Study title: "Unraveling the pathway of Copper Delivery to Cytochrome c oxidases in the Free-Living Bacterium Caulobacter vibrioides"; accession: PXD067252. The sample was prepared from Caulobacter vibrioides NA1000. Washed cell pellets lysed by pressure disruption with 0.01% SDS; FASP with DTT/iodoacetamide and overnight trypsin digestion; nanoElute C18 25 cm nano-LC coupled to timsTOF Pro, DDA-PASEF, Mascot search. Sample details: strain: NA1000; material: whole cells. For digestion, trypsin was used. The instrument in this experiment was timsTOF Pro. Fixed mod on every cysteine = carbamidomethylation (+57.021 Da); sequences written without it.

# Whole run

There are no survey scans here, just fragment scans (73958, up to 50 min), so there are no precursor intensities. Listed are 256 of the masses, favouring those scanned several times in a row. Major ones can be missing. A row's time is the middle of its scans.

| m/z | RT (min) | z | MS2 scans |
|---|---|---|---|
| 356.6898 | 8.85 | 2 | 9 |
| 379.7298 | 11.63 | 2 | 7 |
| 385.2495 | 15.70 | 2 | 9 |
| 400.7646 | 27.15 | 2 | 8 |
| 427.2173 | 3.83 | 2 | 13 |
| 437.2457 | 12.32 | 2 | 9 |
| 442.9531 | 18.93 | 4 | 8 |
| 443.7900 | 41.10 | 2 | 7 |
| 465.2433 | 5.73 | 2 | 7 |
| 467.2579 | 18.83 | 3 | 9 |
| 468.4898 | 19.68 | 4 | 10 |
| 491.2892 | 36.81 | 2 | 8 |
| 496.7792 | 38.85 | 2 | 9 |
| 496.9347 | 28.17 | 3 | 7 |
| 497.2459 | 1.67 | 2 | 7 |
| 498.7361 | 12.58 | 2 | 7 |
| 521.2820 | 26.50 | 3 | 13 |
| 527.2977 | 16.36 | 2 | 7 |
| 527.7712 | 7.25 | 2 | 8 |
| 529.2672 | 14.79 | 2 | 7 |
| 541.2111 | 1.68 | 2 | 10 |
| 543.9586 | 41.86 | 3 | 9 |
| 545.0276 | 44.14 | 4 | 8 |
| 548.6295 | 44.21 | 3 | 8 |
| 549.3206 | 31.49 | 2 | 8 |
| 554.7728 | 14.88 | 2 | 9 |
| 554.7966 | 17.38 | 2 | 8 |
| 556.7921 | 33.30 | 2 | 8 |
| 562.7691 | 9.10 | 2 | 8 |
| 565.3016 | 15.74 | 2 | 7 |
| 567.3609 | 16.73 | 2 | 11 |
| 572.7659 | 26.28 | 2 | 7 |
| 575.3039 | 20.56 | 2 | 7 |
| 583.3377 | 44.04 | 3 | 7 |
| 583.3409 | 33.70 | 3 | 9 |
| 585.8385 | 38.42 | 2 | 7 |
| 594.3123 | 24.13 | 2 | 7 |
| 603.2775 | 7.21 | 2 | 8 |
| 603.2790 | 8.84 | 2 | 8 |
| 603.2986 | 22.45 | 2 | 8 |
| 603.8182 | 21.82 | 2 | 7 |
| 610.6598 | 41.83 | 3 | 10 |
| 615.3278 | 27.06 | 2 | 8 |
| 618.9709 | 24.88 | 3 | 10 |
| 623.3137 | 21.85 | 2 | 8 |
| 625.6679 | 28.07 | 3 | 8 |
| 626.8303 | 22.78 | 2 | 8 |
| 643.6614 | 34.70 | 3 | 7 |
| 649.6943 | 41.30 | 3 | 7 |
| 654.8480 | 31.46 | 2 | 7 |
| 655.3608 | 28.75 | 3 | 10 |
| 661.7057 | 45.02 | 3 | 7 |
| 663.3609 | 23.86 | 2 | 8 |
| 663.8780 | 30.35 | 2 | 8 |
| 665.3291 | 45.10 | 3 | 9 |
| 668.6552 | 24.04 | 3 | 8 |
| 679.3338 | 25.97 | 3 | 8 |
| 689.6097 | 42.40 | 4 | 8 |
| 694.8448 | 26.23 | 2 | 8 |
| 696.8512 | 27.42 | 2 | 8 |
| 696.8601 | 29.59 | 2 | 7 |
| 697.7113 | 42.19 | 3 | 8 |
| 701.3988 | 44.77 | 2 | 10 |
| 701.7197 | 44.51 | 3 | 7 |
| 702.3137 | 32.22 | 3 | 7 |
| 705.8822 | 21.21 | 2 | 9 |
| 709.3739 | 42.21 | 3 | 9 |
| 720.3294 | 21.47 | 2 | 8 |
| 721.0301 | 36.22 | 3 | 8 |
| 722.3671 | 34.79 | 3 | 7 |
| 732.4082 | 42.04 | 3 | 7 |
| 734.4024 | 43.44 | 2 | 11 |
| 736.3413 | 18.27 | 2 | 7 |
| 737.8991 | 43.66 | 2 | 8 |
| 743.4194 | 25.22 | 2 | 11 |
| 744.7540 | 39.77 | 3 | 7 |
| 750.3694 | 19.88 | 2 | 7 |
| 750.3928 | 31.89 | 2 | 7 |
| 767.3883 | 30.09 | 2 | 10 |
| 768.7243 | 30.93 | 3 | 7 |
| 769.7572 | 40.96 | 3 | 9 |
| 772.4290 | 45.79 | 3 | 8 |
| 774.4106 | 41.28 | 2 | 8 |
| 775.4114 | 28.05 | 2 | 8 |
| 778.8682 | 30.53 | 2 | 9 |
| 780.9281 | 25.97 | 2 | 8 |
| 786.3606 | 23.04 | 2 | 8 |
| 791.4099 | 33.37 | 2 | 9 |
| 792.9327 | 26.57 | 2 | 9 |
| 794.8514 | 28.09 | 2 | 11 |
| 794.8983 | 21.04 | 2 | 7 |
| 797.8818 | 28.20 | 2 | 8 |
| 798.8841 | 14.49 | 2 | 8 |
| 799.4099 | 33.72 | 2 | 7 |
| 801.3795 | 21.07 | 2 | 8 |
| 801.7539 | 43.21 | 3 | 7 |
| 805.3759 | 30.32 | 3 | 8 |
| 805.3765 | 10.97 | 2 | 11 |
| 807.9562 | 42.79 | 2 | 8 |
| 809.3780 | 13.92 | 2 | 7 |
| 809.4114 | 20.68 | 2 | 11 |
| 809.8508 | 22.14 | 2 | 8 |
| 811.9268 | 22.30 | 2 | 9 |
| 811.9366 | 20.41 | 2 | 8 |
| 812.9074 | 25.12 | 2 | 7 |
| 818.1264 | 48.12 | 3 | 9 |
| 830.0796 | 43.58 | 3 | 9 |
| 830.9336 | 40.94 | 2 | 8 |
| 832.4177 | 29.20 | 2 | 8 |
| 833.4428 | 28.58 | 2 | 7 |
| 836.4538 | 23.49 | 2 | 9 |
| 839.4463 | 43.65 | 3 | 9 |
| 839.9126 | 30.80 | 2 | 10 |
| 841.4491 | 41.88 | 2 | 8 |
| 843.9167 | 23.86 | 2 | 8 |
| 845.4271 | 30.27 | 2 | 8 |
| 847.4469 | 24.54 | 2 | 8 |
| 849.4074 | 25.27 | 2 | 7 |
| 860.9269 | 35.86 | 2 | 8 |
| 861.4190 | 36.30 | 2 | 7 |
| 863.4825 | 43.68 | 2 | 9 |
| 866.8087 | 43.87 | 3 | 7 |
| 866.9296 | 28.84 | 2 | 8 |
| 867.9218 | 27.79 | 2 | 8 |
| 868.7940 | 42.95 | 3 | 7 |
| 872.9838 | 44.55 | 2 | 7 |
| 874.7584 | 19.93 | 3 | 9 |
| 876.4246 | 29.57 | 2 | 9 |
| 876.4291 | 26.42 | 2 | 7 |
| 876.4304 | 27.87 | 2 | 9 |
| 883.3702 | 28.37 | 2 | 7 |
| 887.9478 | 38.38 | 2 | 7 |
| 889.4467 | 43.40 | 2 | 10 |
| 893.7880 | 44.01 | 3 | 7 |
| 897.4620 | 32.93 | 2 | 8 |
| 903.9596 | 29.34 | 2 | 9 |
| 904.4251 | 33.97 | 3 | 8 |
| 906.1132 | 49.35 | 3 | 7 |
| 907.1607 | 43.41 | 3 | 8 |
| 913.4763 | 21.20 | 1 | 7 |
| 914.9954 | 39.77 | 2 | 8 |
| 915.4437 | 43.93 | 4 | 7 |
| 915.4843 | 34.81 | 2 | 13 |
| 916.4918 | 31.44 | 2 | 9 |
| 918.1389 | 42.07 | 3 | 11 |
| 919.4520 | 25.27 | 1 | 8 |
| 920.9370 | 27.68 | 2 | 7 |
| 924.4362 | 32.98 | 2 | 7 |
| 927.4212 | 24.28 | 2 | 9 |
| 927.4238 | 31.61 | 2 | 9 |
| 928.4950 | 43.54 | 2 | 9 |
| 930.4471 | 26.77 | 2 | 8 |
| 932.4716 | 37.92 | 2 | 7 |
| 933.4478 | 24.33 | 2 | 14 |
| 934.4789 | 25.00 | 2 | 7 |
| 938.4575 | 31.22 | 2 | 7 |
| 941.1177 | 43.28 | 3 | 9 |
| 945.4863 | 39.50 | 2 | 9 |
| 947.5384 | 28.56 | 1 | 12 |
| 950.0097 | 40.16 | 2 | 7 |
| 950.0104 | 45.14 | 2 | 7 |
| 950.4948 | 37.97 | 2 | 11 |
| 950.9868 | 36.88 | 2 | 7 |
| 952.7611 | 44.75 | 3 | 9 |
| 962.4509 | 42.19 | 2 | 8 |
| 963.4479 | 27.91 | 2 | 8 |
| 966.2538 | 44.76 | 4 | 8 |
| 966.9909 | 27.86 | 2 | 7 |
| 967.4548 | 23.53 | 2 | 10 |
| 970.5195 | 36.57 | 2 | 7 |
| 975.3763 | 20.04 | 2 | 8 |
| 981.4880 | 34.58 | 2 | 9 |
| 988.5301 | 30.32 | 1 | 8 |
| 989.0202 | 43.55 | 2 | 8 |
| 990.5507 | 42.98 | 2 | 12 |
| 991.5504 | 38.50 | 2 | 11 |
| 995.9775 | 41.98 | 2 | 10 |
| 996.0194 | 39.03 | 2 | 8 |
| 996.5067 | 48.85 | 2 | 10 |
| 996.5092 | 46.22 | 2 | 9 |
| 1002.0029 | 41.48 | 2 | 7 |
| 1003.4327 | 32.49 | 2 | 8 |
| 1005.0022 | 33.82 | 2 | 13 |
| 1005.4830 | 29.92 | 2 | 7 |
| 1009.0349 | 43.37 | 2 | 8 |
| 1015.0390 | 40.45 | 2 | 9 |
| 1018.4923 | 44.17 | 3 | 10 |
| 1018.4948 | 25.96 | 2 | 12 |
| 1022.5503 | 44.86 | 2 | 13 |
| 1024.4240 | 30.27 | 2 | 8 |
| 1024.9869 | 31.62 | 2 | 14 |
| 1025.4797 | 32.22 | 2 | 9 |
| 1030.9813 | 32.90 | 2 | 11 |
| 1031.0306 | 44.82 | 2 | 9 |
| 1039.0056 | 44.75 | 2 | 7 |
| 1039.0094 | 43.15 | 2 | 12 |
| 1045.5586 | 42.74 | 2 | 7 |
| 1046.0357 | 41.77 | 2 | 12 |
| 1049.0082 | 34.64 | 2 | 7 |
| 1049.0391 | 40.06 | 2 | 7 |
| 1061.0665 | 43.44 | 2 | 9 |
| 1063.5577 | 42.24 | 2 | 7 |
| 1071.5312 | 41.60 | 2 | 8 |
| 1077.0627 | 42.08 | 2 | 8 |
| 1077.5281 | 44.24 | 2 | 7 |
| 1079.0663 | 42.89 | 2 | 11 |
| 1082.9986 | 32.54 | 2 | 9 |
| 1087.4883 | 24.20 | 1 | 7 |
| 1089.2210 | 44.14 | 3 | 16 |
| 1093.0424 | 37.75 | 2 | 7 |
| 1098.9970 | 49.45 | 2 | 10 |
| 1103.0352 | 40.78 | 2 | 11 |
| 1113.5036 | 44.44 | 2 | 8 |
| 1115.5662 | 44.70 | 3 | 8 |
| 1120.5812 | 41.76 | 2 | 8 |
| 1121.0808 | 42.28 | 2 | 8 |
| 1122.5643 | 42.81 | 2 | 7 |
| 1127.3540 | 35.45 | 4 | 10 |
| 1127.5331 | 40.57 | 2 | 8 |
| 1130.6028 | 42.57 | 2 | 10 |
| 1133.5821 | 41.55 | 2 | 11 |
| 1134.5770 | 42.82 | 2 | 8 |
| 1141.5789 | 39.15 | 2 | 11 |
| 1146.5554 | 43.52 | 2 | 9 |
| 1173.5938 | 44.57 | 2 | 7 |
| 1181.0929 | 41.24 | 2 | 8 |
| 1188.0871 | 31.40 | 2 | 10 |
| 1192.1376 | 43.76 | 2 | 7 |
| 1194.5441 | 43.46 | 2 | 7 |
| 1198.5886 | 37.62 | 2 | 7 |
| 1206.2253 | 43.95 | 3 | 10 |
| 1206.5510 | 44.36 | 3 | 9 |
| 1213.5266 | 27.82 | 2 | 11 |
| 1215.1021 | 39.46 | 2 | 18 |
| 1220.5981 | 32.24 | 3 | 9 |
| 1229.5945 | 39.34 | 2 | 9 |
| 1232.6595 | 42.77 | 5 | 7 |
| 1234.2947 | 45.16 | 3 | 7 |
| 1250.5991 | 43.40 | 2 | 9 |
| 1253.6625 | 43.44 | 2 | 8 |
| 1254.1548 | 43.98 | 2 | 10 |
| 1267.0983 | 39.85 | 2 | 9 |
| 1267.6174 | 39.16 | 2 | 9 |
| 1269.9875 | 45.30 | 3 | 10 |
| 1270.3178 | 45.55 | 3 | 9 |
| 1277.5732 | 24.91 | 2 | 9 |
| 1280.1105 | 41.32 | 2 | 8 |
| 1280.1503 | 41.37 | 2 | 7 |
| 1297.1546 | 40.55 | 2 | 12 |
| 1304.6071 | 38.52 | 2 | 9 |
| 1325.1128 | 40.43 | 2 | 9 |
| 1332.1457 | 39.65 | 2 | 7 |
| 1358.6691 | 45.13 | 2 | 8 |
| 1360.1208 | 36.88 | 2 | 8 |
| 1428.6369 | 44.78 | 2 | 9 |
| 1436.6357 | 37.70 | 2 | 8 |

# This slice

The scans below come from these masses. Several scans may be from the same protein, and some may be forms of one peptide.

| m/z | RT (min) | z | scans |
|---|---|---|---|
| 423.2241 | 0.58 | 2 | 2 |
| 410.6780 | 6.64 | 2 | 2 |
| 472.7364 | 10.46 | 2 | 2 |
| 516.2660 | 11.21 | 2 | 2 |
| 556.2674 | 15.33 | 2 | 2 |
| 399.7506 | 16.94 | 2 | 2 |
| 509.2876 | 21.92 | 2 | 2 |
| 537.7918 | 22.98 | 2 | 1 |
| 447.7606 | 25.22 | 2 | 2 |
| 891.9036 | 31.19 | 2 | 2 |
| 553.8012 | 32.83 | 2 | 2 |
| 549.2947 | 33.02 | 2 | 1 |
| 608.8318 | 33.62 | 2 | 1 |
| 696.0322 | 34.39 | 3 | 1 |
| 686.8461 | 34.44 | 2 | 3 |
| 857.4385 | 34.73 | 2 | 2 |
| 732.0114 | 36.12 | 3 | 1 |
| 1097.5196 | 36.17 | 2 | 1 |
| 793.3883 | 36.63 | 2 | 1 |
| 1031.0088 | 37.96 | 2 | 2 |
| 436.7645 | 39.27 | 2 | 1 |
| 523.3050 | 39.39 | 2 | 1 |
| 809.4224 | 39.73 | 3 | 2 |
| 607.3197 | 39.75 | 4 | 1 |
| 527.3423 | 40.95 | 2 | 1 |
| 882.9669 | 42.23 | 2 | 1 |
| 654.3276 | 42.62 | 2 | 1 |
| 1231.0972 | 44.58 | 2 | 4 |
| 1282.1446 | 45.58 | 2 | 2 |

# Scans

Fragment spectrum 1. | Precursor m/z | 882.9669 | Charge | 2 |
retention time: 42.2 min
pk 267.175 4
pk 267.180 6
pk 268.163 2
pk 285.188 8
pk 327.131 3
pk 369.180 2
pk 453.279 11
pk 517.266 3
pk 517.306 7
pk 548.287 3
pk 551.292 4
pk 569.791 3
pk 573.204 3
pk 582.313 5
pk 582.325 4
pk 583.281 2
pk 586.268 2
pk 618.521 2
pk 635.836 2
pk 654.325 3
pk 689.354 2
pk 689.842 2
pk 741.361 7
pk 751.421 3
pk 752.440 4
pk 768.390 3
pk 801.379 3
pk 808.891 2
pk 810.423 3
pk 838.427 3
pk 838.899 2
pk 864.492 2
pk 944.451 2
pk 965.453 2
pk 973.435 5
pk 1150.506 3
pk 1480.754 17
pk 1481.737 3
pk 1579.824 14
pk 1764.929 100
Candidates:
1. GKVPAEADFVAYWIAK, 0.90
From: site-specific DNA-methyltransferase (adenine-specific) (CCNA_00869, A0A0H3C6H9)
Peak assignments: 1764.929 = precursor, 1480.754 = y13, 1579.824 = y14, 453.279 = b5, 285.188 = b3, 517.306 = y4, 267.180 = b3-H2O, 582.325 = b6, 548.287 = y9-NH3(2+), 768.390 = b8, 751.421 = y6, 268.163 = b3-NH3, 369.180 = int(PAEA)

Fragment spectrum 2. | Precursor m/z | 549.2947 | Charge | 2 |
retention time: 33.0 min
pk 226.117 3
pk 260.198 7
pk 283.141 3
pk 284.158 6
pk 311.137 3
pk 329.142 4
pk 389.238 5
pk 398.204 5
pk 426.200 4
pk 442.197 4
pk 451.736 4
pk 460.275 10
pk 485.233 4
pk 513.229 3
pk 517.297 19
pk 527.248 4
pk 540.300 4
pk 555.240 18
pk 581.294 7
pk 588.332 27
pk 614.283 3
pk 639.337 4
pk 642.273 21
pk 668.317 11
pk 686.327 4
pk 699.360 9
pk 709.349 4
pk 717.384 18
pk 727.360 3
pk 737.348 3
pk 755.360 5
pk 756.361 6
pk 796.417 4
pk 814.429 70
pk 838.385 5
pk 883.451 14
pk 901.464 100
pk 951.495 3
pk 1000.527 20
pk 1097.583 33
Candidates:
1. PVSPEAGAELK, 0.99
From: site-specific DNA-methyltransferase (adenine-specific) (CCNA_00869, A0A0H3C6H9)
Peak assignments: 901.464 = y9, 814.429 = y8, 1097.583 = precursor, 588.332 = y6, 1000.527 = y10, 517.297 = y5, 717.384 = y7, 555.240 = int(PEAGAE), 883.451 = y9-H2O, 460.275 = y4, 699.360 = y7-H2O, 260.198 = y2, 581.294 = b6, 284.158 = b3, 389.238 = y3, 838.385 = b9, 426.200 = int(PEAGA), 796.417 = y8-H2O, 329.142 = int(EAGA), 709.349 = b8, 540.300 = precursor-H2O(2+), 951.495 = b10

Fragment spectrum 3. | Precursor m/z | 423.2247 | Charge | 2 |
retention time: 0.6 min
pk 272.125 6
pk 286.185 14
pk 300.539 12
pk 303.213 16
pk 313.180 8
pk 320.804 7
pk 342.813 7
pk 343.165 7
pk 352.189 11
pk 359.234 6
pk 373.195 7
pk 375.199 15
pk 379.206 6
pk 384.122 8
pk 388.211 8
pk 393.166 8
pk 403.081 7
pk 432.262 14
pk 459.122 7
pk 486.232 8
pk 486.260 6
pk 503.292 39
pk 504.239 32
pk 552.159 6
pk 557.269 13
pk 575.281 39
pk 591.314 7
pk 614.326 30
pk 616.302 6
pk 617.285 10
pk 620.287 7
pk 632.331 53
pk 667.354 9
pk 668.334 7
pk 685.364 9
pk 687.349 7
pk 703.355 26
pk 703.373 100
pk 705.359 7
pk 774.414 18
Candidates:
1. AAAEAERK, 0.99
From: site-specific DNA-methyltransferase (adenine-specific) (CCNA_00869, A0A0H3C6H9)
Peak assignments: 703.373 = y6, 632.331 = y5, 503.292 = y4, 614.326 = y5-H2O, 774.414 = y7, 303.213 = y2, 286.185 = y2-NH3, 432.262 = y3, 352.189 = y6(2+), 685.364 = y6-H2O, 486.232 = int(EAER), 343.165 = b4, 486.260 = y4-NH3, 272.125 = int(AAE)

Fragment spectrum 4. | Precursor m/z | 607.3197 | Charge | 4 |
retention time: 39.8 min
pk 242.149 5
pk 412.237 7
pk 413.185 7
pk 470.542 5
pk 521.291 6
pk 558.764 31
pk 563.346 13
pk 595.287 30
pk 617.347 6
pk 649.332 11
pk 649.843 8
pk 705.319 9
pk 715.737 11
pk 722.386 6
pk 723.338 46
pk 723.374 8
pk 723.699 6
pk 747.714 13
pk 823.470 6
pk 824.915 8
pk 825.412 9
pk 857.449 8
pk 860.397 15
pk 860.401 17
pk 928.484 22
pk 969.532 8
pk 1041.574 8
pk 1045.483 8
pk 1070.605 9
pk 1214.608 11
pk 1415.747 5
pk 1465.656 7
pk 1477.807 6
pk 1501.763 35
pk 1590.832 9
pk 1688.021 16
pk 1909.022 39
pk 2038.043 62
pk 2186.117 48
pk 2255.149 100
Candidates:
1. GLAFELRPVDLVANAHQGEAYR, 0.90
From: Maleylpyruvate isomerase (CCNA_03683, A0A0H3CFM6)
Peak assignments: 2038.043 = y18, 723.338 = y6, 1909.022 = y17, 558.764 = y10(2+), 595.287 = y5, 860.401 = y7, 705.319 = y6-H2O, 1045.483 = y9, 1477.807 = b14-H2O, 242.149 = b3

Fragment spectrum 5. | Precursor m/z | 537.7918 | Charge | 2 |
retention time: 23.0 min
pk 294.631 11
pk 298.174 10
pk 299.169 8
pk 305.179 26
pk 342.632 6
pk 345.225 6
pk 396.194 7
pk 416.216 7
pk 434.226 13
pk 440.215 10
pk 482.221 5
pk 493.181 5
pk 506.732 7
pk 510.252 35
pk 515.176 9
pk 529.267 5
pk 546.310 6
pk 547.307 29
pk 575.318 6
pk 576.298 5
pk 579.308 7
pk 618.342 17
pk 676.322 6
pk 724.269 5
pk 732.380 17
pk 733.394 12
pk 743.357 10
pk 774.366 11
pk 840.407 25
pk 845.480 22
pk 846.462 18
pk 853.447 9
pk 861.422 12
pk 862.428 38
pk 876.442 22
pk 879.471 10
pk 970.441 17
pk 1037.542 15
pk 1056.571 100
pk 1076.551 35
Candidates:
1. QTINALETGK, 0.99
From: Cro/CI-family transcriptional regulator (CCNA_02315, A0A0H3C8R8)
Peak assignments: 547.307 = y5, 305.179 = y3, 845.480 = y8, 618.342 = y6, 732.380 = y7, 434.226 = y4, 440.215 = b4-NH3, 853.447 = b8-H2O, 299.169 = int(INA), 416.216 = y4-H2O

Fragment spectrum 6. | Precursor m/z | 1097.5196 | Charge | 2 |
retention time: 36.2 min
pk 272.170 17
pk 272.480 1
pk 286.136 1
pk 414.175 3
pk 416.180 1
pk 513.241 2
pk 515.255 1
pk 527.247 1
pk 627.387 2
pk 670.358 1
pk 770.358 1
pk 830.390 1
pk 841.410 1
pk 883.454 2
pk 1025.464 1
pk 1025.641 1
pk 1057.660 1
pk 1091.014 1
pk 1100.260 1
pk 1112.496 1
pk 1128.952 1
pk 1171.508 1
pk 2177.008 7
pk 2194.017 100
Candidates:
1. FHEVWALAAGSWHGSGNDPR, 0.90
From: site-specific DNA-methyltransferase (adenine-specific) (CCNA_00869, A0A0H3C6H9)
Peak assignments: 2194.017 = precursor, 272.170 = y2, 414.175 = b3, 883.454 = b7, 513.241 = b4, 1112.496 = y10, 770.358 = b6, 841.410 = y16(2+), 1025.464 = y9

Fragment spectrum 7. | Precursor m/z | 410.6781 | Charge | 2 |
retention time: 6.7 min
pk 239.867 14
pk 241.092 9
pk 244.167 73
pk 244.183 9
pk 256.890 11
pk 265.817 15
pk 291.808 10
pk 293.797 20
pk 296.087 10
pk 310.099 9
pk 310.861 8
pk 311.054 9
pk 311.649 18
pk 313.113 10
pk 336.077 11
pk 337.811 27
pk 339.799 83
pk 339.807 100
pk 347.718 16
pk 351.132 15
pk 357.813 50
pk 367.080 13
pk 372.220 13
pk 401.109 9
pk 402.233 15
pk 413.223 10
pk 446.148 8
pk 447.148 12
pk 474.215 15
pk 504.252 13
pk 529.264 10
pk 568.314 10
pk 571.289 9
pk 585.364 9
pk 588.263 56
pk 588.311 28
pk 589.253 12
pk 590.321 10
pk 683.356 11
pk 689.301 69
Candidates:
1. MTNDDPK, 0.98
From: Disulfide bond formation protein B (CCNA_02279, A0A0H3CBN9)
Peak assignments: 244.167 = y2, 689.301 = y6, 588.263 = y5, 474.215 = y4

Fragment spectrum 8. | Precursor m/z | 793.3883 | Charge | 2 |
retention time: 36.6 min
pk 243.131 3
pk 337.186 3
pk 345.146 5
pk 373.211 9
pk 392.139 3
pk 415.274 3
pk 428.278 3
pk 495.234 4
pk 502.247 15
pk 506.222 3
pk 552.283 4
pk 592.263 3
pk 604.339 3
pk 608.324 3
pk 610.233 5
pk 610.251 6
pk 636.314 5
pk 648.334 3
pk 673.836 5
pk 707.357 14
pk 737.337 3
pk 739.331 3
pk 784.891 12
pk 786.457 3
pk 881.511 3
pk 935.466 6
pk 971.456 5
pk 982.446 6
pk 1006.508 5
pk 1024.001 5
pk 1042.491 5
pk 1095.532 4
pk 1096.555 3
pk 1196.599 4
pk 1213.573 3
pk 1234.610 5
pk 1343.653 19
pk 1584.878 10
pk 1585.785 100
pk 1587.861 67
Candidates:
1. IEFTLDDLHEPEK, 0.99
From: site-specific DNA-methyltransferase (adenine-specific) (CCNA_00869, A0A0H3C6H9)
Peak assignments: 1585.785 = precursor, 1343.653 = y11, 502.247 = y4, 784.891 = precursor-NH3(2+), 373.211 = y3, 982.446 = y8, 1196.599 = y10, 1095.532 = y9, 243.131 = b2, 1213.573 = b10, 604.339 = b5

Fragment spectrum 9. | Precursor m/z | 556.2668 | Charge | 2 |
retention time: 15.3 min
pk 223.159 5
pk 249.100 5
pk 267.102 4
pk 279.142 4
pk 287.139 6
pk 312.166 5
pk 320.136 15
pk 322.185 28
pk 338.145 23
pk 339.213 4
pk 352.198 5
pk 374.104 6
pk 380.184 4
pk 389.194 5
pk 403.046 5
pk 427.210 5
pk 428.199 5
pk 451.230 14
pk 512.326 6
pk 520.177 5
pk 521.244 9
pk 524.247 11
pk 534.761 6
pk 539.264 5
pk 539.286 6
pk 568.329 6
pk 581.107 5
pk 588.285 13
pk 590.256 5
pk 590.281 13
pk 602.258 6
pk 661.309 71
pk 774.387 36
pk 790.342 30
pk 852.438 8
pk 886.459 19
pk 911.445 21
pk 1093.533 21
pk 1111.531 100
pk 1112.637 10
Candidates:
1. AEHLHSDFR, 0.99
From: site-specific DNA-methyltransferase (adenine-specific) (CCNA_00869, A0A0H3C6H9)
Peak assignments: 1111.531 = precursor, 661.309 = y5, 774.387 = y6, 790.342 = b7, 322.185 = y2, 338.145 = b3, 911.445 = y7, 320.136 = b3-H2O, 451.230 = b4, 588.285 = b5, 524.247 = y4

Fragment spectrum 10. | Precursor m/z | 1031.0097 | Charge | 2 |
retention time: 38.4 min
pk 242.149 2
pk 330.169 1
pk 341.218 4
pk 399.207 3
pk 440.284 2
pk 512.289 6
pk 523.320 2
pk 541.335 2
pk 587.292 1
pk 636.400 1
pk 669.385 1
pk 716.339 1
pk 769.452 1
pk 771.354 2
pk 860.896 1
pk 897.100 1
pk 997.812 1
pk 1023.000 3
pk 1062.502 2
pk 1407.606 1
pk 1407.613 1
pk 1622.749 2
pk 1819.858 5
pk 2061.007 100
Candidates:
1. LQVVTLDDDCSFGVLHSR, 0.99
From: site-specific DNA-methyltransferase (adenine-specific) (CCNA_00869, A0A0H3C6H9)
Peak assignments: 2061.007 = precursor, 512.289 = y4, 1819.858 = y16, 341.218 = b3, 399.207 = y3, 242.149 = b2, 440.284 = b4, 1062.502 = y9, 541.335 = b5, 523.320 = b5-H2O, 1407.606 = y12, 860.896 = y15(2+), 769.452 = b7, 636.400 = b6-H2O

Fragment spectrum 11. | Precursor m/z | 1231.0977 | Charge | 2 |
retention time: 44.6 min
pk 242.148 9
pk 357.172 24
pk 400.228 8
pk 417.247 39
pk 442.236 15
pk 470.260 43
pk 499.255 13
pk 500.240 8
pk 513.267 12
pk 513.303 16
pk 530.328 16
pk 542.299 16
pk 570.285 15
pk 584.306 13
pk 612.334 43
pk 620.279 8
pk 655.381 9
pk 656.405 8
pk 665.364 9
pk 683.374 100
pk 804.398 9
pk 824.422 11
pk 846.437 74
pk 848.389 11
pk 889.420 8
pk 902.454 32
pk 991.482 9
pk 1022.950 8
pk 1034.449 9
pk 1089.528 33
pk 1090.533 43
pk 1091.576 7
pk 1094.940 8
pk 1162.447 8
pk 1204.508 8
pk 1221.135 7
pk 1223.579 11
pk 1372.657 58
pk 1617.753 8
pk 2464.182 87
Candidates:
1. LDAAVAAAYGWPDGLTDDEILER, 0.90
From: site-specific DNA-methyltransferase (adenine-specific) (CCNA_00869, A0A0H3C6H9)
Peak assignments: 683.374 = b8, 846.437 = b9, 1372.657 = y12, 470.260 = b5, 1090.533 = b11+i, 612.334 = b7, 417.247 = y3, 1089.528 = b11, 513.303 = y4-NH3, 530.328 = y4, 665.364 = b8-H2O, 242.148 = int(AAV), 889.420 = y7

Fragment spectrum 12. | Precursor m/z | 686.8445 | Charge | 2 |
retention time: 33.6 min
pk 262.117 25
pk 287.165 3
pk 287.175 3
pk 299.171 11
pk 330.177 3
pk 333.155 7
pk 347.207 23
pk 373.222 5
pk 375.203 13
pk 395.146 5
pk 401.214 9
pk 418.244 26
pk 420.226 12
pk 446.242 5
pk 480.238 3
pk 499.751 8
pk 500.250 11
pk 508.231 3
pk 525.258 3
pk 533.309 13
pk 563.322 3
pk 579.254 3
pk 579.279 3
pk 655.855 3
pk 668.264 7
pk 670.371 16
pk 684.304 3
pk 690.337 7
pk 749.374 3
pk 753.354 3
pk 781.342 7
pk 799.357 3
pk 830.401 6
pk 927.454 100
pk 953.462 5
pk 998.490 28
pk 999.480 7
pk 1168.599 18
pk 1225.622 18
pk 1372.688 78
Candidates:
1. FGGLAPCHLCLK, 0.99
From: Disulfide bond formation protein B (CCNA_02279, A0A0H3CBN9)
Peak assignments: 927.454 = y7, 1372.688 = precursor, 998.490 = y8, 418.244 = a5, 262.117 = b3, 347.207 = a4, 1225.622 = y11, 1168.599 = y10, 670.371 = y5, 375.203 = b4, 533.309 = y4, 420.226 = y3, 299.171 = int(GGLA), 499.751 = y8(2+), 668.264 = int(PCHLC), 830.401 = y6, 446.242 = b5, 953.462 = b9, 508.231 = int(PCHL)

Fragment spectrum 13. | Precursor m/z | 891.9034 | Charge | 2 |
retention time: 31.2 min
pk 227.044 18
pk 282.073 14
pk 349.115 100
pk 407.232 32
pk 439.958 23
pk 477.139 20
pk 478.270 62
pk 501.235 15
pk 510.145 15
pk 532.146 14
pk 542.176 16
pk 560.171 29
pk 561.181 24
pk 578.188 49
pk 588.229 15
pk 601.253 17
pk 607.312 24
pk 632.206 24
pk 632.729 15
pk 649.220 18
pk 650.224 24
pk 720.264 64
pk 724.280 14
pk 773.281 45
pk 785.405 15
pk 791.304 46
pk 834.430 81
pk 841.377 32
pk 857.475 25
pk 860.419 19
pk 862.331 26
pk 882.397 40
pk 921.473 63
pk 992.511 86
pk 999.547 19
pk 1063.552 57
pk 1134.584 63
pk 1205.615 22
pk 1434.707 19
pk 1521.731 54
Candidates:
1. TCSGGDAAAASNLEAM(ox)LK, 0.99
From: Disulfide bond formation protein B (CCNA_02279, A0A0H3CBN9)
Peak assignments: 349.115 = b3, 992.511 = y9, 834.430 = y7, 720.264 = b8, 1134.584 = y11, 921.473 = y8, 478.270 = y4, 1063.552 = y10, 1521.731 = y16, 578.188 = b6, 791.304 = b9, 773.281 = b9-H2O, 841.377 = y17(2+), 407.232 = y3, 560.171 = b6-H2O, 862.331 = b10, 857.475 = y8-CH4SO, 607.312 = y5, 1205.615 = y12, 999.547 = y10-CH4SO, 1434.707 = y15, 649.220 = b7

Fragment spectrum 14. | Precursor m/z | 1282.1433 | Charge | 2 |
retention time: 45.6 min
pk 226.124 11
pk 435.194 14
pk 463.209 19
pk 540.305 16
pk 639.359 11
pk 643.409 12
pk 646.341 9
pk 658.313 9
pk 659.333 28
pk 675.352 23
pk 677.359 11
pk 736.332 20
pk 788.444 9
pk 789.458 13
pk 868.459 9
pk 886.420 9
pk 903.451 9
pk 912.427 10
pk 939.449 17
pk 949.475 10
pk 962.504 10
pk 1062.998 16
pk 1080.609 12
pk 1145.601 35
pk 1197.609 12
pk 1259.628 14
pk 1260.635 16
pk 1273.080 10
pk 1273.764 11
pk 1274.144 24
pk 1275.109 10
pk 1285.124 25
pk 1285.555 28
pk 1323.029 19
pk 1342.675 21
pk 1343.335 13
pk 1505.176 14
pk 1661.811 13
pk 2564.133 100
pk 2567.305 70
Candidates:
1. QLQAYALDLQNPPYLVVSDMER, 0.60
From: site-specific DNA-methyltransferase (adenine-specific) (CCNA_00869, A0A0H3C6H9), if the peptide is right
Peak assignments: 675.352 = b6, 736.332 = y6, 435.194 = y3, 788.444 = b7, 886.420 = b8-NH3, 903.451 = b8, 658.313 = b6-NH3

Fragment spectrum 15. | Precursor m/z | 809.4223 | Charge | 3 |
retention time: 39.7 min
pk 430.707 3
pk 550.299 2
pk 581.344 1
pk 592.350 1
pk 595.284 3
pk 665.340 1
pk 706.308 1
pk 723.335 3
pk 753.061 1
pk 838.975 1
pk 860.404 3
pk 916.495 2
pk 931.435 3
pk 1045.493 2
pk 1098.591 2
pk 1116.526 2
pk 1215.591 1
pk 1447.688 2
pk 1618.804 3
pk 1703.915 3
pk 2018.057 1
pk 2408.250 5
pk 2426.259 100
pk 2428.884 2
Same neutral mass as scan 4, at another charge and at about the same time. Shared peaks include scan 4's y5, y6, y7 and y9.
Candidates:
1. GLAFELRPVDLVANAHQGEAYR, 0.90
From: Maleylpyruvate isomerase (CCNA_03683, A0A0H3CFM6)
Peak assignments: 2426.259 = precursor, 595.284 = y5, 931.435 = y8, 430.707 = y7(2+), 1703.915 = b16, 723.335 = y6, 860.404 = y7, 1045.493 = y9, 1116.526 = y10, 1098.591 = b10, 916.495 = b17(2+), 706.308 = y6-NH3, 2018.057 = b19, 1215.591 = y11

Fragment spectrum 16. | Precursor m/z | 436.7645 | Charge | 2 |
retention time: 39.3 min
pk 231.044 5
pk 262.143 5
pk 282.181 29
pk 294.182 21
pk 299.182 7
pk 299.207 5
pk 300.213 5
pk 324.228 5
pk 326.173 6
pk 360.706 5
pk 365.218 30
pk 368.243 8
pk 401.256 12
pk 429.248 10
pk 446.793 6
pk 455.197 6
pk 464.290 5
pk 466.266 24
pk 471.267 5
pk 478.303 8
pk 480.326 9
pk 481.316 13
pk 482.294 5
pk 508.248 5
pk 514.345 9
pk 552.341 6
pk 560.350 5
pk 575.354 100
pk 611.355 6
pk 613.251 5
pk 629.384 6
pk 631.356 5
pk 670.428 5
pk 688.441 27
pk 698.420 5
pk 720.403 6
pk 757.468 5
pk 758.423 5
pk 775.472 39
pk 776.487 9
Candidates:
1. PSLPLAFK, 0.99
From: Cro/CI-family transcriptional regulator (CCNA_02315, A0A0H3C8R8)
Peak assignments: 575.354 = y5, 775.472 = y7, 365.218 = y3, 282.181 = int(PLA), 688.441 = y6, 294.182 = y2, 429.248 = int(PLAF), 478.303 = y4, 324.228 = int(LPL), 757.468 = y7-H2O

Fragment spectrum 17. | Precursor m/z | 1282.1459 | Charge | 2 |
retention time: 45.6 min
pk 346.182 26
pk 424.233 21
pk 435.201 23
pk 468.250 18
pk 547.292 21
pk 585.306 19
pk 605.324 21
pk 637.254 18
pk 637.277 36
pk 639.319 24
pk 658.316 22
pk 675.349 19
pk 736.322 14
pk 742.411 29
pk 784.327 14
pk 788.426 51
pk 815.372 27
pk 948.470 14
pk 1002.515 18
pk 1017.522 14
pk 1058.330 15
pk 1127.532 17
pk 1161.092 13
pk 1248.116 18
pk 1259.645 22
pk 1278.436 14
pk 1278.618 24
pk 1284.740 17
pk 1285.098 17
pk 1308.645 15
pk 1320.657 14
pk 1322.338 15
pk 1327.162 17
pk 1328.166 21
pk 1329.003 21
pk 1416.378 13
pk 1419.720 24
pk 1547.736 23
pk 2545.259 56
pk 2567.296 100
Candidates:
1. QLQAYALDLQNPPYLVVSDMER, 0.90
From: site-specific DNA-methyltransferase (adenine-specific) (CCNA_00869, A0A0H3C6H9)
Peak assignments: 788.426 = b7, 435.201 = y3, 1547.736 = y13, 658.316 = b6-NH3, 675.349 = b6, 637.254 = y5, 736.322 = y6, 948.470 = y8

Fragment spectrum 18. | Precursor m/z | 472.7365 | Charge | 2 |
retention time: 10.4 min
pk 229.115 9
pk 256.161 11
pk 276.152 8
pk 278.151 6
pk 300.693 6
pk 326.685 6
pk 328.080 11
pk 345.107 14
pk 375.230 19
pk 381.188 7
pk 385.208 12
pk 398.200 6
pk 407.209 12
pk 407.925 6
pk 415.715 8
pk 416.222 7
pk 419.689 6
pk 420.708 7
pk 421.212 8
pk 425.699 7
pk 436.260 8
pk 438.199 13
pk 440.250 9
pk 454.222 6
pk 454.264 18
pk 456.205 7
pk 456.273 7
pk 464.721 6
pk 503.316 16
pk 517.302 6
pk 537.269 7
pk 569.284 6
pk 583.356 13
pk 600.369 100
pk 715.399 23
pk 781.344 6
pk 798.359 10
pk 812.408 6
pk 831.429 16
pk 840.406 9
Candidates:
1. NDDPKVEK, 0.99
From: Disulfide bond formation protein B (CCNA_02279, A0A0H3CBN9)
Peak assignments: 600.369 = y5, 715.399 = y6, 375.230 = y3, 454.264 = int(PKVE), 503.316 = y4, 345.107 = b3, 583.356 = y5-NH3, 407.209 = y7-NH3(2+), 328.080 = b3-NH3, 798.359 = b7, 440.250 = int(DPKV), 276.152 = y2, 415.715 = y7(2+), 456.205 = int(DDPK), 781.344 = b7-NH3, 812.408 = y7-H2O, 300.693 = y5(2+)

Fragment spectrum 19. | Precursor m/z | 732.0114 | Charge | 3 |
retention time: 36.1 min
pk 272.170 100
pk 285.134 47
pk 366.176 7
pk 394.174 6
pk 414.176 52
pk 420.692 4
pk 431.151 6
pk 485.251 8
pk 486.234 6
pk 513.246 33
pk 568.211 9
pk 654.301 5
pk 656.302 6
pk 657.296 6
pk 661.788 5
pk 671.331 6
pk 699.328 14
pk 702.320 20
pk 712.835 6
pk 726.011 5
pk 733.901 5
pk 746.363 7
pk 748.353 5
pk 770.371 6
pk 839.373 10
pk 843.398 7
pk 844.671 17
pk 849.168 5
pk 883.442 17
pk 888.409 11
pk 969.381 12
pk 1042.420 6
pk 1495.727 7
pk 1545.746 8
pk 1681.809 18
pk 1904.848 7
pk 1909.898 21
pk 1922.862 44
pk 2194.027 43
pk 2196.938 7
The same neutral mass as scan 6, in a different charge state and at about the same time. The peaks in common include that scan's b3, b4, b6, b7 and y2.
Candidates:
1. FHEVWALAAGSWHGSGNDPR, 0.90
From: site-specific DNA-methyltransferase (adenine-specific) (CCNA_00869, A0A0H3C6H9)
Peak assignments: 272.170 = y2, 414.176 = b3, 285.134 = b2, 1922.862 = b18, 2194.027 = precursor, 513.246 = b4, 1909.898 = y18, 702.320 = y7, 1681.809 = y16, 883.442 = b7, 699.328 = b5, 839.373 = y8, 485.251 = a4, 1495.727 = y15, 1904.848 = b18-H2O, 366.176 = int(HEV), 486.234 = int(EVWA), 770.371 = b6, 671.331 = a5, 656.302 = y13(2+), 712.835 = y14(2+), 748.353 = y15(2+), 726.011 = precursor-H2O(3+)

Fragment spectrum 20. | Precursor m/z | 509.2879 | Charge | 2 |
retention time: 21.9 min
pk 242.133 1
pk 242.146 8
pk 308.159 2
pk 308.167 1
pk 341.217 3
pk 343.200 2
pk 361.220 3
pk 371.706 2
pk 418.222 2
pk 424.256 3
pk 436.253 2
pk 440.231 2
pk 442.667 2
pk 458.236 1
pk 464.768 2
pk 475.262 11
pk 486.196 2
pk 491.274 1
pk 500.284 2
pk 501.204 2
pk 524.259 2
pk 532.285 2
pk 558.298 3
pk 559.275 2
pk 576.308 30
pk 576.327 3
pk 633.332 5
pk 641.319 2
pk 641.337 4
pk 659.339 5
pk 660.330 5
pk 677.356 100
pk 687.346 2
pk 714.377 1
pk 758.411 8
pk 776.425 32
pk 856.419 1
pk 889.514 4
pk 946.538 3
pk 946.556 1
Candidates:
1. AGLVTTNSVR, 0.99
From: site-specific DNA-methyltransferase (adenine-specific) (CCNA_00869, A0A0H3C6H9)
Peak assignments: 677.356 = y6, 776.425 = y7, 576.308 = y5, 475.262 = y4, 758.411 = y7-H2O, 242.146 = b3, 660.330 = y6-NH3, 659.339 = y6-H2O, 889.514 = y8, 341.217 = b4, 361.220 = y3, 424.256 = b5-H2O, 558.298 = y5-H2O, 946.538 = y9, 464.768 = y9-H2O(2+), 559.275 = y5-NH3, 436.253 = y8-H2O(2+), 500.284 = precursor-H2O(2+), 458.236 = y4-NH3

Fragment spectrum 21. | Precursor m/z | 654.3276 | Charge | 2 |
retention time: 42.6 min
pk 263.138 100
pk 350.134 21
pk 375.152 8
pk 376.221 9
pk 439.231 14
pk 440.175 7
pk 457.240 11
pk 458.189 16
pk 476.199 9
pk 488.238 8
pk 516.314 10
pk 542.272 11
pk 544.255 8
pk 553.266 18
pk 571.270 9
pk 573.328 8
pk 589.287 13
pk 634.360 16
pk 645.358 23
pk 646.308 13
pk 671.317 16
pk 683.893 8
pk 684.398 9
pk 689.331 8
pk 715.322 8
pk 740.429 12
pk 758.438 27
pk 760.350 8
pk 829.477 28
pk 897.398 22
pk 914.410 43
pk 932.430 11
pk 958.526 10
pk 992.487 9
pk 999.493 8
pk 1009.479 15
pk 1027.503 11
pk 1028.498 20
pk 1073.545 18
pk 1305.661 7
Candidates: no confident match
Some peaks fit a peptide that may have been co-isolated: SFDQALEEVLR/2 at m/z 653.83, with 350.134 = b3, 516.314 = y4, 645.358 = y5, 758.438 = y6, 829.477 = y7

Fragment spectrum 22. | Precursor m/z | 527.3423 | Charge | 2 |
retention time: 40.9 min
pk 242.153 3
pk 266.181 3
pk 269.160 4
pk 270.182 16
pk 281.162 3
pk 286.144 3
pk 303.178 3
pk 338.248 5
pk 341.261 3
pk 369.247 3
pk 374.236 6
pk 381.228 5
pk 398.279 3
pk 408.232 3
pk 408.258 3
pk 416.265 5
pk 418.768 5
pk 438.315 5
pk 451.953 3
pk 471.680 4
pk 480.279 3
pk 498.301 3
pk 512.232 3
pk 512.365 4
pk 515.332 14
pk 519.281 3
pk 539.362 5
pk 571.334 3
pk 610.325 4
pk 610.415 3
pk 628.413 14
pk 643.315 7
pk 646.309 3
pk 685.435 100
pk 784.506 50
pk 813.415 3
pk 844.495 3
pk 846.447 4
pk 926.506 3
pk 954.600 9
Candidates:
1. VGLVGLVLQR, 0.99
From: Disulfide bond formation protein B (CCNA_02279, A0A0H3CBN9)
Peak assignments: 685.435 = y6, 784.506 = y7, 270.182 = b3, 515.332 = y4, 628.413 = y5, 954.600 = y9, 539.362 = b6, 416.265 = y3, 303.178 = y2, 408.258 = b5-H2O, 369.247 = b4, 498.301 = y4-NH3

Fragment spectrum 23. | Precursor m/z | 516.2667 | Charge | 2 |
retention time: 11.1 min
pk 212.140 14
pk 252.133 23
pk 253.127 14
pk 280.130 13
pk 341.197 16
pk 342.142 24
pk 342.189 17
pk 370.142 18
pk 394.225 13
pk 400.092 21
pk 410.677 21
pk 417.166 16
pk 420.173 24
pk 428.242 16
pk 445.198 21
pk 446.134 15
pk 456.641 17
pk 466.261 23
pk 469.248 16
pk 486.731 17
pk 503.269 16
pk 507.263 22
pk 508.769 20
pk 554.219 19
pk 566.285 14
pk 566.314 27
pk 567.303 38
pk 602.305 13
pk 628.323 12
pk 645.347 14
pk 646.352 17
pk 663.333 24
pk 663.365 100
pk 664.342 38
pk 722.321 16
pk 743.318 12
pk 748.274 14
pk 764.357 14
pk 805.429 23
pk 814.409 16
Candidates:
1. EPAAPPQHGK, 0.99
From: Melibiose carrier protein (CCNA_01822, A0A0H3C8W4)
Peak assignments: 663.365 = y6, 566.314 = y5, 805.429 = y8, 507.263 = precursor-H2O(2+), 341.197 = y3, 469.248 = y4, 280.130 = b3-H2O

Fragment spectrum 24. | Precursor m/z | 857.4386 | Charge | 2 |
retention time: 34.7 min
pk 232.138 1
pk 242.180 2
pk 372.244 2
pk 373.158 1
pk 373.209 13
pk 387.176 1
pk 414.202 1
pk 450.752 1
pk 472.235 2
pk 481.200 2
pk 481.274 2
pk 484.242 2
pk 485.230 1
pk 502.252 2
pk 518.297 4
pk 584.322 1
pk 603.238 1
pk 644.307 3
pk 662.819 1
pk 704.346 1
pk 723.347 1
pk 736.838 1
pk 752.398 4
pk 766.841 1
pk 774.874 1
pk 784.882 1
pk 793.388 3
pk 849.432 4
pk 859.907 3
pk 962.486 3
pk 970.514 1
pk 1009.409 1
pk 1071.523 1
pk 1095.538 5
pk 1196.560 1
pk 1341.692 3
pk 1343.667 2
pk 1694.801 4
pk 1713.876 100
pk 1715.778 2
Compared with scan 8, this peptide measures about 128.10 Da heavier. The peaks in common include that scan's y3, y4, y9 and y11. Moved by the same mass: scan 8's b10 to 1341.692 (b11 here).
Candidates:
1. KIEFTLDDLHEPEK, 0.99
From: site-specific DNA-methyltransferase (adenine-specific) (CCNA_00869, A0A0H3C6H9)
Peak assignments: 1713.876 = precursor, 373.209 = y3, 1095.538 = y9, 752.398 = y6, 518.297 = b4, 962.486 = b8, 793.388 = y13(2+), 1341.692 = b11, 502.252 = y4, 1343.667 = y11, 484.242 = y4-H2O, 736.838 = y12(2+), 662.819 = b11-NH3(2+), 784.882 = y13-NH3(2+), 485.230 = y4-NH3

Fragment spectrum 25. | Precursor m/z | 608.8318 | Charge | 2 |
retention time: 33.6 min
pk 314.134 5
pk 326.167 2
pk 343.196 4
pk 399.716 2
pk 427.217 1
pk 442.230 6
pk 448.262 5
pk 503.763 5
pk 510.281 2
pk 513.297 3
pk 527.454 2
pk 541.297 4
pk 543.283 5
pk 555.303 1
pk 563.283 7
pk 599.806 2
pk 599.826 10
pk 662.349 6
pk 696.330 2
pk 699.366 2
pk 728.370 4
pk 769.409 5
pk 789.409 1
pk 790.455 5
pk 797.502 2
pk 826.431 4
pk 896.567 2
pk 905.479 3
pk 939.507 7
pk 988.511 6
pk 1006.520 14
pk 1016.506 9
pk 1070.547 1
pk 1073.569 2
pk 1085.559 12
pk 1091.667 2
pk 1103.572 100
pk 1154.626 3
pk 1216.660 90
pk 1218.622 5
Candidates: none found

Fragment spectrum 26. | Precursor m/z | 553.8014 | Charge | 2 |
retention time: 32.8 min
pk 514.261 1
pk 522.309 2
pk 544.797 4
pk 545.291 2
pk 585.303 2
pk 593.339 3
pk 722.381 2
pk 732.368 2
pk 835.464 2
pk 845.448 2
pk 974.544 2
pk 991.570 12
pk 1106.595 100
Candidates:
1. DRLEAFLSR, 0.99
From: site-specific DNA-methyltransferase (adenine-specific) (CCNA_00869, A0A0H3C6H9)
Peak assignments: 1106.595 = precursor, 991.570 = y8, 544.797 = precursor-H2O(2+), 593.339 = y5, 545.291 = precursor-NH3(2+), 835.464 = y7, 845.448 = b7, 974.544 = y8-NH3, 732.368 = b6, 585.303 = b5, 722.381 = y6, 522.309 = y4, 514.261 = b4

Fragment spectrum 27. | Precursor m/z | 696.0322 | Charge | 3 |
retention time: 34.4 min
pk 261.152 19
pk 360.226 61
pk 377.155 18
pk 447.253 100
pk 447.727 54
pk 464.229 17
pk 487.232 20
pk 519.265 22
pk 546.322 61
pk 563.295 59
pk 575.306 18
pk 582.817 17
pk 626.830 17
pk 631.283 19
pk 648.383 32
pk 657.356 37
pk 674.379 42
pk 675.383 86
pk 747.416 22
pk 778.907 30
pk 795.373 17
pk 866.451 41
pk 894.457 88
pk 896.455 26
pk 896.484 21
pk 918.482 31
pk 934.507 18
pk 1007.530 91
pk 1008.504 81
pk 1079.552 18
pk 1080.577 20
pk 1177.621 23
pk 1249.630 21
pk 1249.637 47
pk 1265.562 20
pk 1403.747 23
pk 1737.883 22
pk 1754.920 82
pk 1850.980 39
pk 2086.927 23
Candidates:
1. SMLPTHQVLANGYQVSVGGK, 0.95
From: Uncharacterized protein (CCNA_03789, A0A0H3CG11)
Peak assignments: 447.253 = y5, 1007.530 = b9, 894.457 = b8, 1754.920 = y17, 1008.504 = y10, 360.226 = y4, 546.322 = y6, 563.295 = int(PTHQV), 447.727 = b8(2+), 1249.637 = b12, 674.379 = y7, 866.451 = a8, 1850.980 = y18-NH3, 657.356 = y7-NH3, 778.907 = y15(2+), 1737.883 = y17-NH3, 261.152 = y3, 934.507 = y18(2+), 1079.552 = y11, 795.373 = b7

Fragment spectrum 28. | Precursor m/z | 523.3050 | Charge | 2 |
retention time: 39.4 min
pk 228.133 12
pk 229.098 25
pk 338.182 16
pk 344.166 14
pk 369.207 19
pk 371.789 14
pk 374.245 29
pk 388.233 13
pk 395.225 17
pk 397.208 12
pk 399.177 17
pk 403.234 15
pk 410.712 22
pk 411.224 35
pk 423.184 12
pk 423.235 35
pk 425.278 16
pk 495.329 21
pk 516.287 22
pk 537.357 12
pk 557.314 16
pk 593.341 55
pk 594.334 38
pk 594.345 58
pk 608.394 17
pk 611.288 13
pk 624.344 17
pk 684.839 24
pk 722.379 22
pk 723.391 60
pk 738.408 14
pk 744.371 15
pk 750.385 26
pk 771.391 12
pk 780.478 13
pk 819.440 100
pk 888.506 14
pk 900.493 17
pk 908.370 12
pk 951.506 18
Candidates:
1. LLPEGLFTR, 0.99
From: site-specific DNA-methyltransferase (adenine-specific) (CCNA_00869, A0A0H3C6H9)
Peak assignments: 819.440 = y7, 593.341 = y5, 423.235 = y3, 722.379 = y6, 397.208 = int(LPEG)

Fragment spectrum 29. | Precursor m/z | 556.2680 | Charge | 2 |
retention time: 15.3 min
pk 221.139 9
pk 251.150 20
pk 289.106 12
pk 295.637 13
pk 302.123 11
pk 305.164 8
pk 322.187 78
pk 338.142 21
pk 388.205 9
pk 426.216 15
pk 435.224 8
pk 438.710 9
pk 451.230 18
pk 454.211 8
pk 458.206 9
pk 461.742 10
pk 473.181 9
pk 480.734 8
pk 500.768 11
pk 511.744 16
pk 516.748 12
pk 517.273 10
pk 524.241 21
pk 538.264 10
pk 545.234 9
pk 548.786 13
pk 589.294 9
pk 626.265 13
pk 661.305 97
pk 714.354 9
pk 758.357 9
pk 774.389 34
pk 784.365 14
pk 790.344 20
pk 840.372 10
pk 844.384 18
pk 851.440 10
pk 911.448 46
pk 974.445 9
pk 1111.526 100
The same precursor as scan 9 and at about the same time. Shared peaks include scan 9's b3, b4, b7, y2, y4, y5, y6 and y7.
Candidates:
1. AEHLHSDFR, 0.99
From: site-specific DNA-methyltransferase (adenine-specific) (CCNA_00869, A0A0H3C6H9)
Peak assignments: 1111.526 = precursor, 661.305 = y5, 322.187 = y2, 911.448 = y7, 774.389 = y6, 338.142 = b3, 524.241 = y4, 251.150 = int(HL), 790.344 = b7, 451.230 = b4, 511.744 = y8-H2O(2+), 305.164 = y2-NH3

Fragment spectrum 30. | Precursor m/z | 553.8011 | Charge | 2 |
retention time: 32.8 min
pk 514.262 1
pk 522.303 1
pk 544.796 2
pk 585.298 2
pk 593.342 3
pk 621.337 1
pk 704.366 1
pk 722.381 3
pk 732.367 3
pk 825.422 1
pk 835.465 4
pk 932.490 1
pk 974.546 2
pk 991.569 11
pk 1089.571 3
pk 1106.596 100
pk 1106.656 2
The same precursor as scan 26 and at about the same time. Shared peaks include scan 26's b4, b5, b6, y4, y5, y6, y7 and y8.
Candidates:
1. DRLEAFLSR, 0.99
From: site-specific DNA-methyltransferase (adenine-specific) (CCNA_00869, A0A0H3C6H9)
Peak assignments: 1106.596 = precursor, 991.569 = y8, 835.465 = y7, 722.381 = y6, 593.342 = y5, 732.367 = b6, 544.796 = precursor-H2O(2+), 585.298 = b5, 974.546 = y8-NH3, 932.490 = b8, 514.262 = b4, 704.366 = y6-H2O, 522.303 = y4

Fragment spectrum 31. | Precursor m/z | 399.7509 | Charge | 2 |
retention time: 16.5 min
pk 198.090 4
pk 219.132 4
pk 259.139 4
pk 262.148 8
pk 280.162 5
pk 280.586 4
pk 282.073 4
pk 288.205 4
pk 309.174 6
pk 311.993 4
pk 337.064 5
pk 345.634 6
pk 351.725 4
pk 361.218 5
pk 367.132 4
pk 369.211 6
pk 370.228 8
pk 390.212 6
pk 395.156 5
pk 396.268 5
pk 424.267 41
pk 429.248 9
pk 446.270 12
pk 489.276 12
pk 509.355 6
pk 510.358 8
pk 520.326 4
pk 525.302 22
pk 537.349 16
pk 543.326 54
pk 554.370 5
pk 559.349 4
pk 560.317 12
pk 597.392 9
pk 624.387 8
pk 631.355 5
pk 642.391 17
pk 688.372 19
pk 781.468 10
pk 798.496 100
Candidates:
1. RVPALSR, 0.99
From: site-specific DNA-methyltransferase (adenine-specific) (CCNA_00869, A0A0H3C6H9)
Peak assignments: 798.496 = precursor, 543.326 = y5, 424.267 = b4, 642.391 = y6, 537.349 = b5, 446.270 = y4, 429.248 = y4-NH3, 624.387 = b6, 262.148 = y2, 369.211 = int(PALS), 509.355 = a5, 396.268 = a4, 520.326 = b5-NH3

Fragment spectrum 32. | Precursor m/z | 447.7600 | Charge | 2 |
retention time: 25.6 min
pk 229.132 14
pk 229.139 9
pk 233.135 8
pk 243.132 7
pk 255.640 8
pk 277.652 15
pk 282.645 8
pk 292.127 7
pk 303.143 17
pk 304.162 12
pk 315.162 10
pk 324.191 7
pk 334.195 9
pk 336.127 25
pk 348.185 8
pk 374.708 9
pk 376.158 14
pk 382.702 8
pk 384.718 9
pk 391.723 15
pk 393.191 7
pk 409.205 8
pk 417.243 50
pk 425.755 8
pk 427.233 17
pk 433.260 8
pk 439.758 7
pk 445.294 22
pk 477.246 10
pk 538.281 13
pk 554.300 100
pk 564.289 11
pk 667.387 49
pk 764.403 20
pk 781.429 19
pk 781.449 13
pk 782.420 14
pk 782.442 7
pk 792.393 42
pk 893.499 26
Candidates:
1. INHLEIR, 0.55
2. INLHEIR, 0.35
From: UPF0324 membrane protein CC_0425 (CC_0425, Q9AB09), if the peptide is right
Peak assignments for the leading candidate: 417.243 = y3, 667.387 = y5, 764.403 = y6-NH3, 781.429 = y6, 304.162 = b5(2+), 334.195 = y5(2+), 382.702 = y6-NH3(2+)

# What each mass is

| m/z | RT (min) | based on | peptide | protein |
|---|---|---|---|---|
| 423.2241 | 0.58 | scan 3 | AAAEAERK | site-specific DNA-methyltransferase (adenine-specific) (A0A0H3C6H9) |
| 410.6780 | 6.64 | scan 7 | MTNDDPK | Disulfide bond formation protein B (A0A0H3CBN9) |
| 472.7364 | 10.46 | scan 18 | NDDPKVEK | Disulfide bond formation protein B (A0A0H3CBN9) |
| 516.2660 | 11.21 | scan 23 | EPAAPPQHGK | Melibiose carrier protein (A0A0H3C8W4) |
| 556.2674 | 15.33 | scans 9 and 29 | AEHLHSDFR | site-specific DNA-methyltransferase (adenine-specific) (A0A0H3C6H9) |
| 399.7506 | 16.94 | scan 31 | RVPALSR | site-specific DNA-methyltransferase (adenine-specific) (A0A0H3C6H9) |
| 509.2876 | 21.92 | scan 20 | AGLVTTNSVR | site-specific DNA-methyltransferase (adenine-specific) (A0A0H3C6H9) |
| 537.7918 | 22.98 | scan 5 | QTINALETGK | Cro/CI-family transcriptional regulator (A0A0H3C8R8) |
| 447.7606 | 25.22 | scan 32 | INHLEIR (uncertain) | CC_0425, if the peptide is right |
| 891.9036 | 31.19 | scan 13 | TCSGGDAAAASNLEAM(ox)LK | Disulfide bond formation protein B (A0A0H3CBN9) |
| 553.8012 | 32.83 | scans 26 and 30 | DRLEAFLSR | site-specific DNA-methyltransferase (adenine-specific) (A0A0H3C6H9) |
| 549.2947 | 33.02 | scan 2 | PVSPEAGAELK | site-specific DNA-methyltransferase (adenine-specific) (A0A0H3C6H9) |
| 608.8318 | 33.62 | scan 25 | unknown | - |
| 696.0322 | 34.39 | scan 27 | SMLPTHQVLANGYQVSVGGK | Uncharacterized protein (A0A0H3CG11) |
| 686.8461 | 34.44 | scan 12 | FGGLAPCHLCLK | Disulfide bond formation protein B (A0A0H3CBN9) |
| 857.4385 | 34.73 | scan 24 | KIEFTLDDLHEPEK | site-specific DNA-methyltransferase (adenine-specific) (A0A0H3C6H9) |
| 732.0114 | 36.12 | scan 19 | FHEVWALAAGSWHGSGNDPR | site-specific DNA-methyltransferase (adenine-specific) (A0A0H3C6H9) |
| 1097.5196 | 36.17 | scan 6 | FHEVWALAAGSWHGSGNDPR | site-specific DNA-methyltransferase (adenine-specific) (A0A0H3C6H9) |
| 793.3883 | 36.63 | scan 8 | IEFTLDDLHEPEK | site-specific DNA-methyltransferase (adenine-specific) (A0A0H3C6H9) |
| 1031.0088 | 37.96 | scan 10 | LQVVTLDDDCSFGVLHSR | site-specific DNA-methyltransferase (adenine-specific) (A0A0H3C6H9) |
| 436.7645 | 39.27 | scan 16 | PSLPLAFK | Cro/CI-family transcriptional regulator (A0A0H3C8R8) |
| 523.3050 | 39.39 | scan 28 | LLPEGLFTR | site-specific DNA-methyltransferase (adenine-specific) (A0A0H3C6H9) |
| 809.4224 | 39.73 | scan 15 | GLAFELRPVDLVANAHQGEAYR | Maleylpyruvate isomerase (A0A0H3CFM6) |
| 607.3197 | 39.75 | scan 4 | GLAFELRPVDLVANAHQGEAYR | Maleylpyruvate isomerase (A0A0H3CFM6) |
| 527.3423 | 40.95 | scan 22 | VGLVGLVLQR | Disulfide bond formation protein B (A0A0H3CBN9) |
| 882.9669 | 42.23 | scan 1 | GKVPAEADFVAYWIAK | site-specific DNA-methyltransferase (adenine-specific) (A0A0H3C6H9) |
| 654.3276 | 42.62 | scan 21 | unknown | - |
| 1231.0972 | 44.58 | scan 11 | LDAAVAAAYGWPDGLTDDEILER | site-specific DNA-methyltransferase (adenine-specific) (A0A0H3C6H9) |
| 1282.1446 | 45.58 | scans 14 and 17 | QLQAYALDLQNPPYLVVSDMER | site-specific DNA-methyltransferase (adenine-specific) (A0A0H3C6H9) |

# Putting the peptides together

- Scans 1, 2, 3, 6, 8, 9, 10, 11, 17, 19, 20, 24, 26, 28, 29, 30 and 31: 14 peptides of site-specific DNA-methyltransferase (adenine-specific) (CCNA_00869, A0A0H3C6H9). These scans cover residues 88-109, 123-136, 202-210, 344-351, 395-403, 551-566, 579-588, 642-650, 778-784, 810-847, 918-928 and 950-972 of its 985 residues. Scan 14 may belong here too.
- Scans 5 and 16: 2 peptides of Cro/CI-family transcriptional regulator (CCNA_02315, A0A0H3C8R8). These scans cover residues 28-37 and 40-47 of its 64 residues.
- Scans 7, 12, 13, 18 and 22: 5 peptides of Disulfide bond formation protein B (CCNA_02279, A0A0H3CBN9). These scans cover residues 1-10, 70-81, 92-101 and 143-160 of its 209 residues.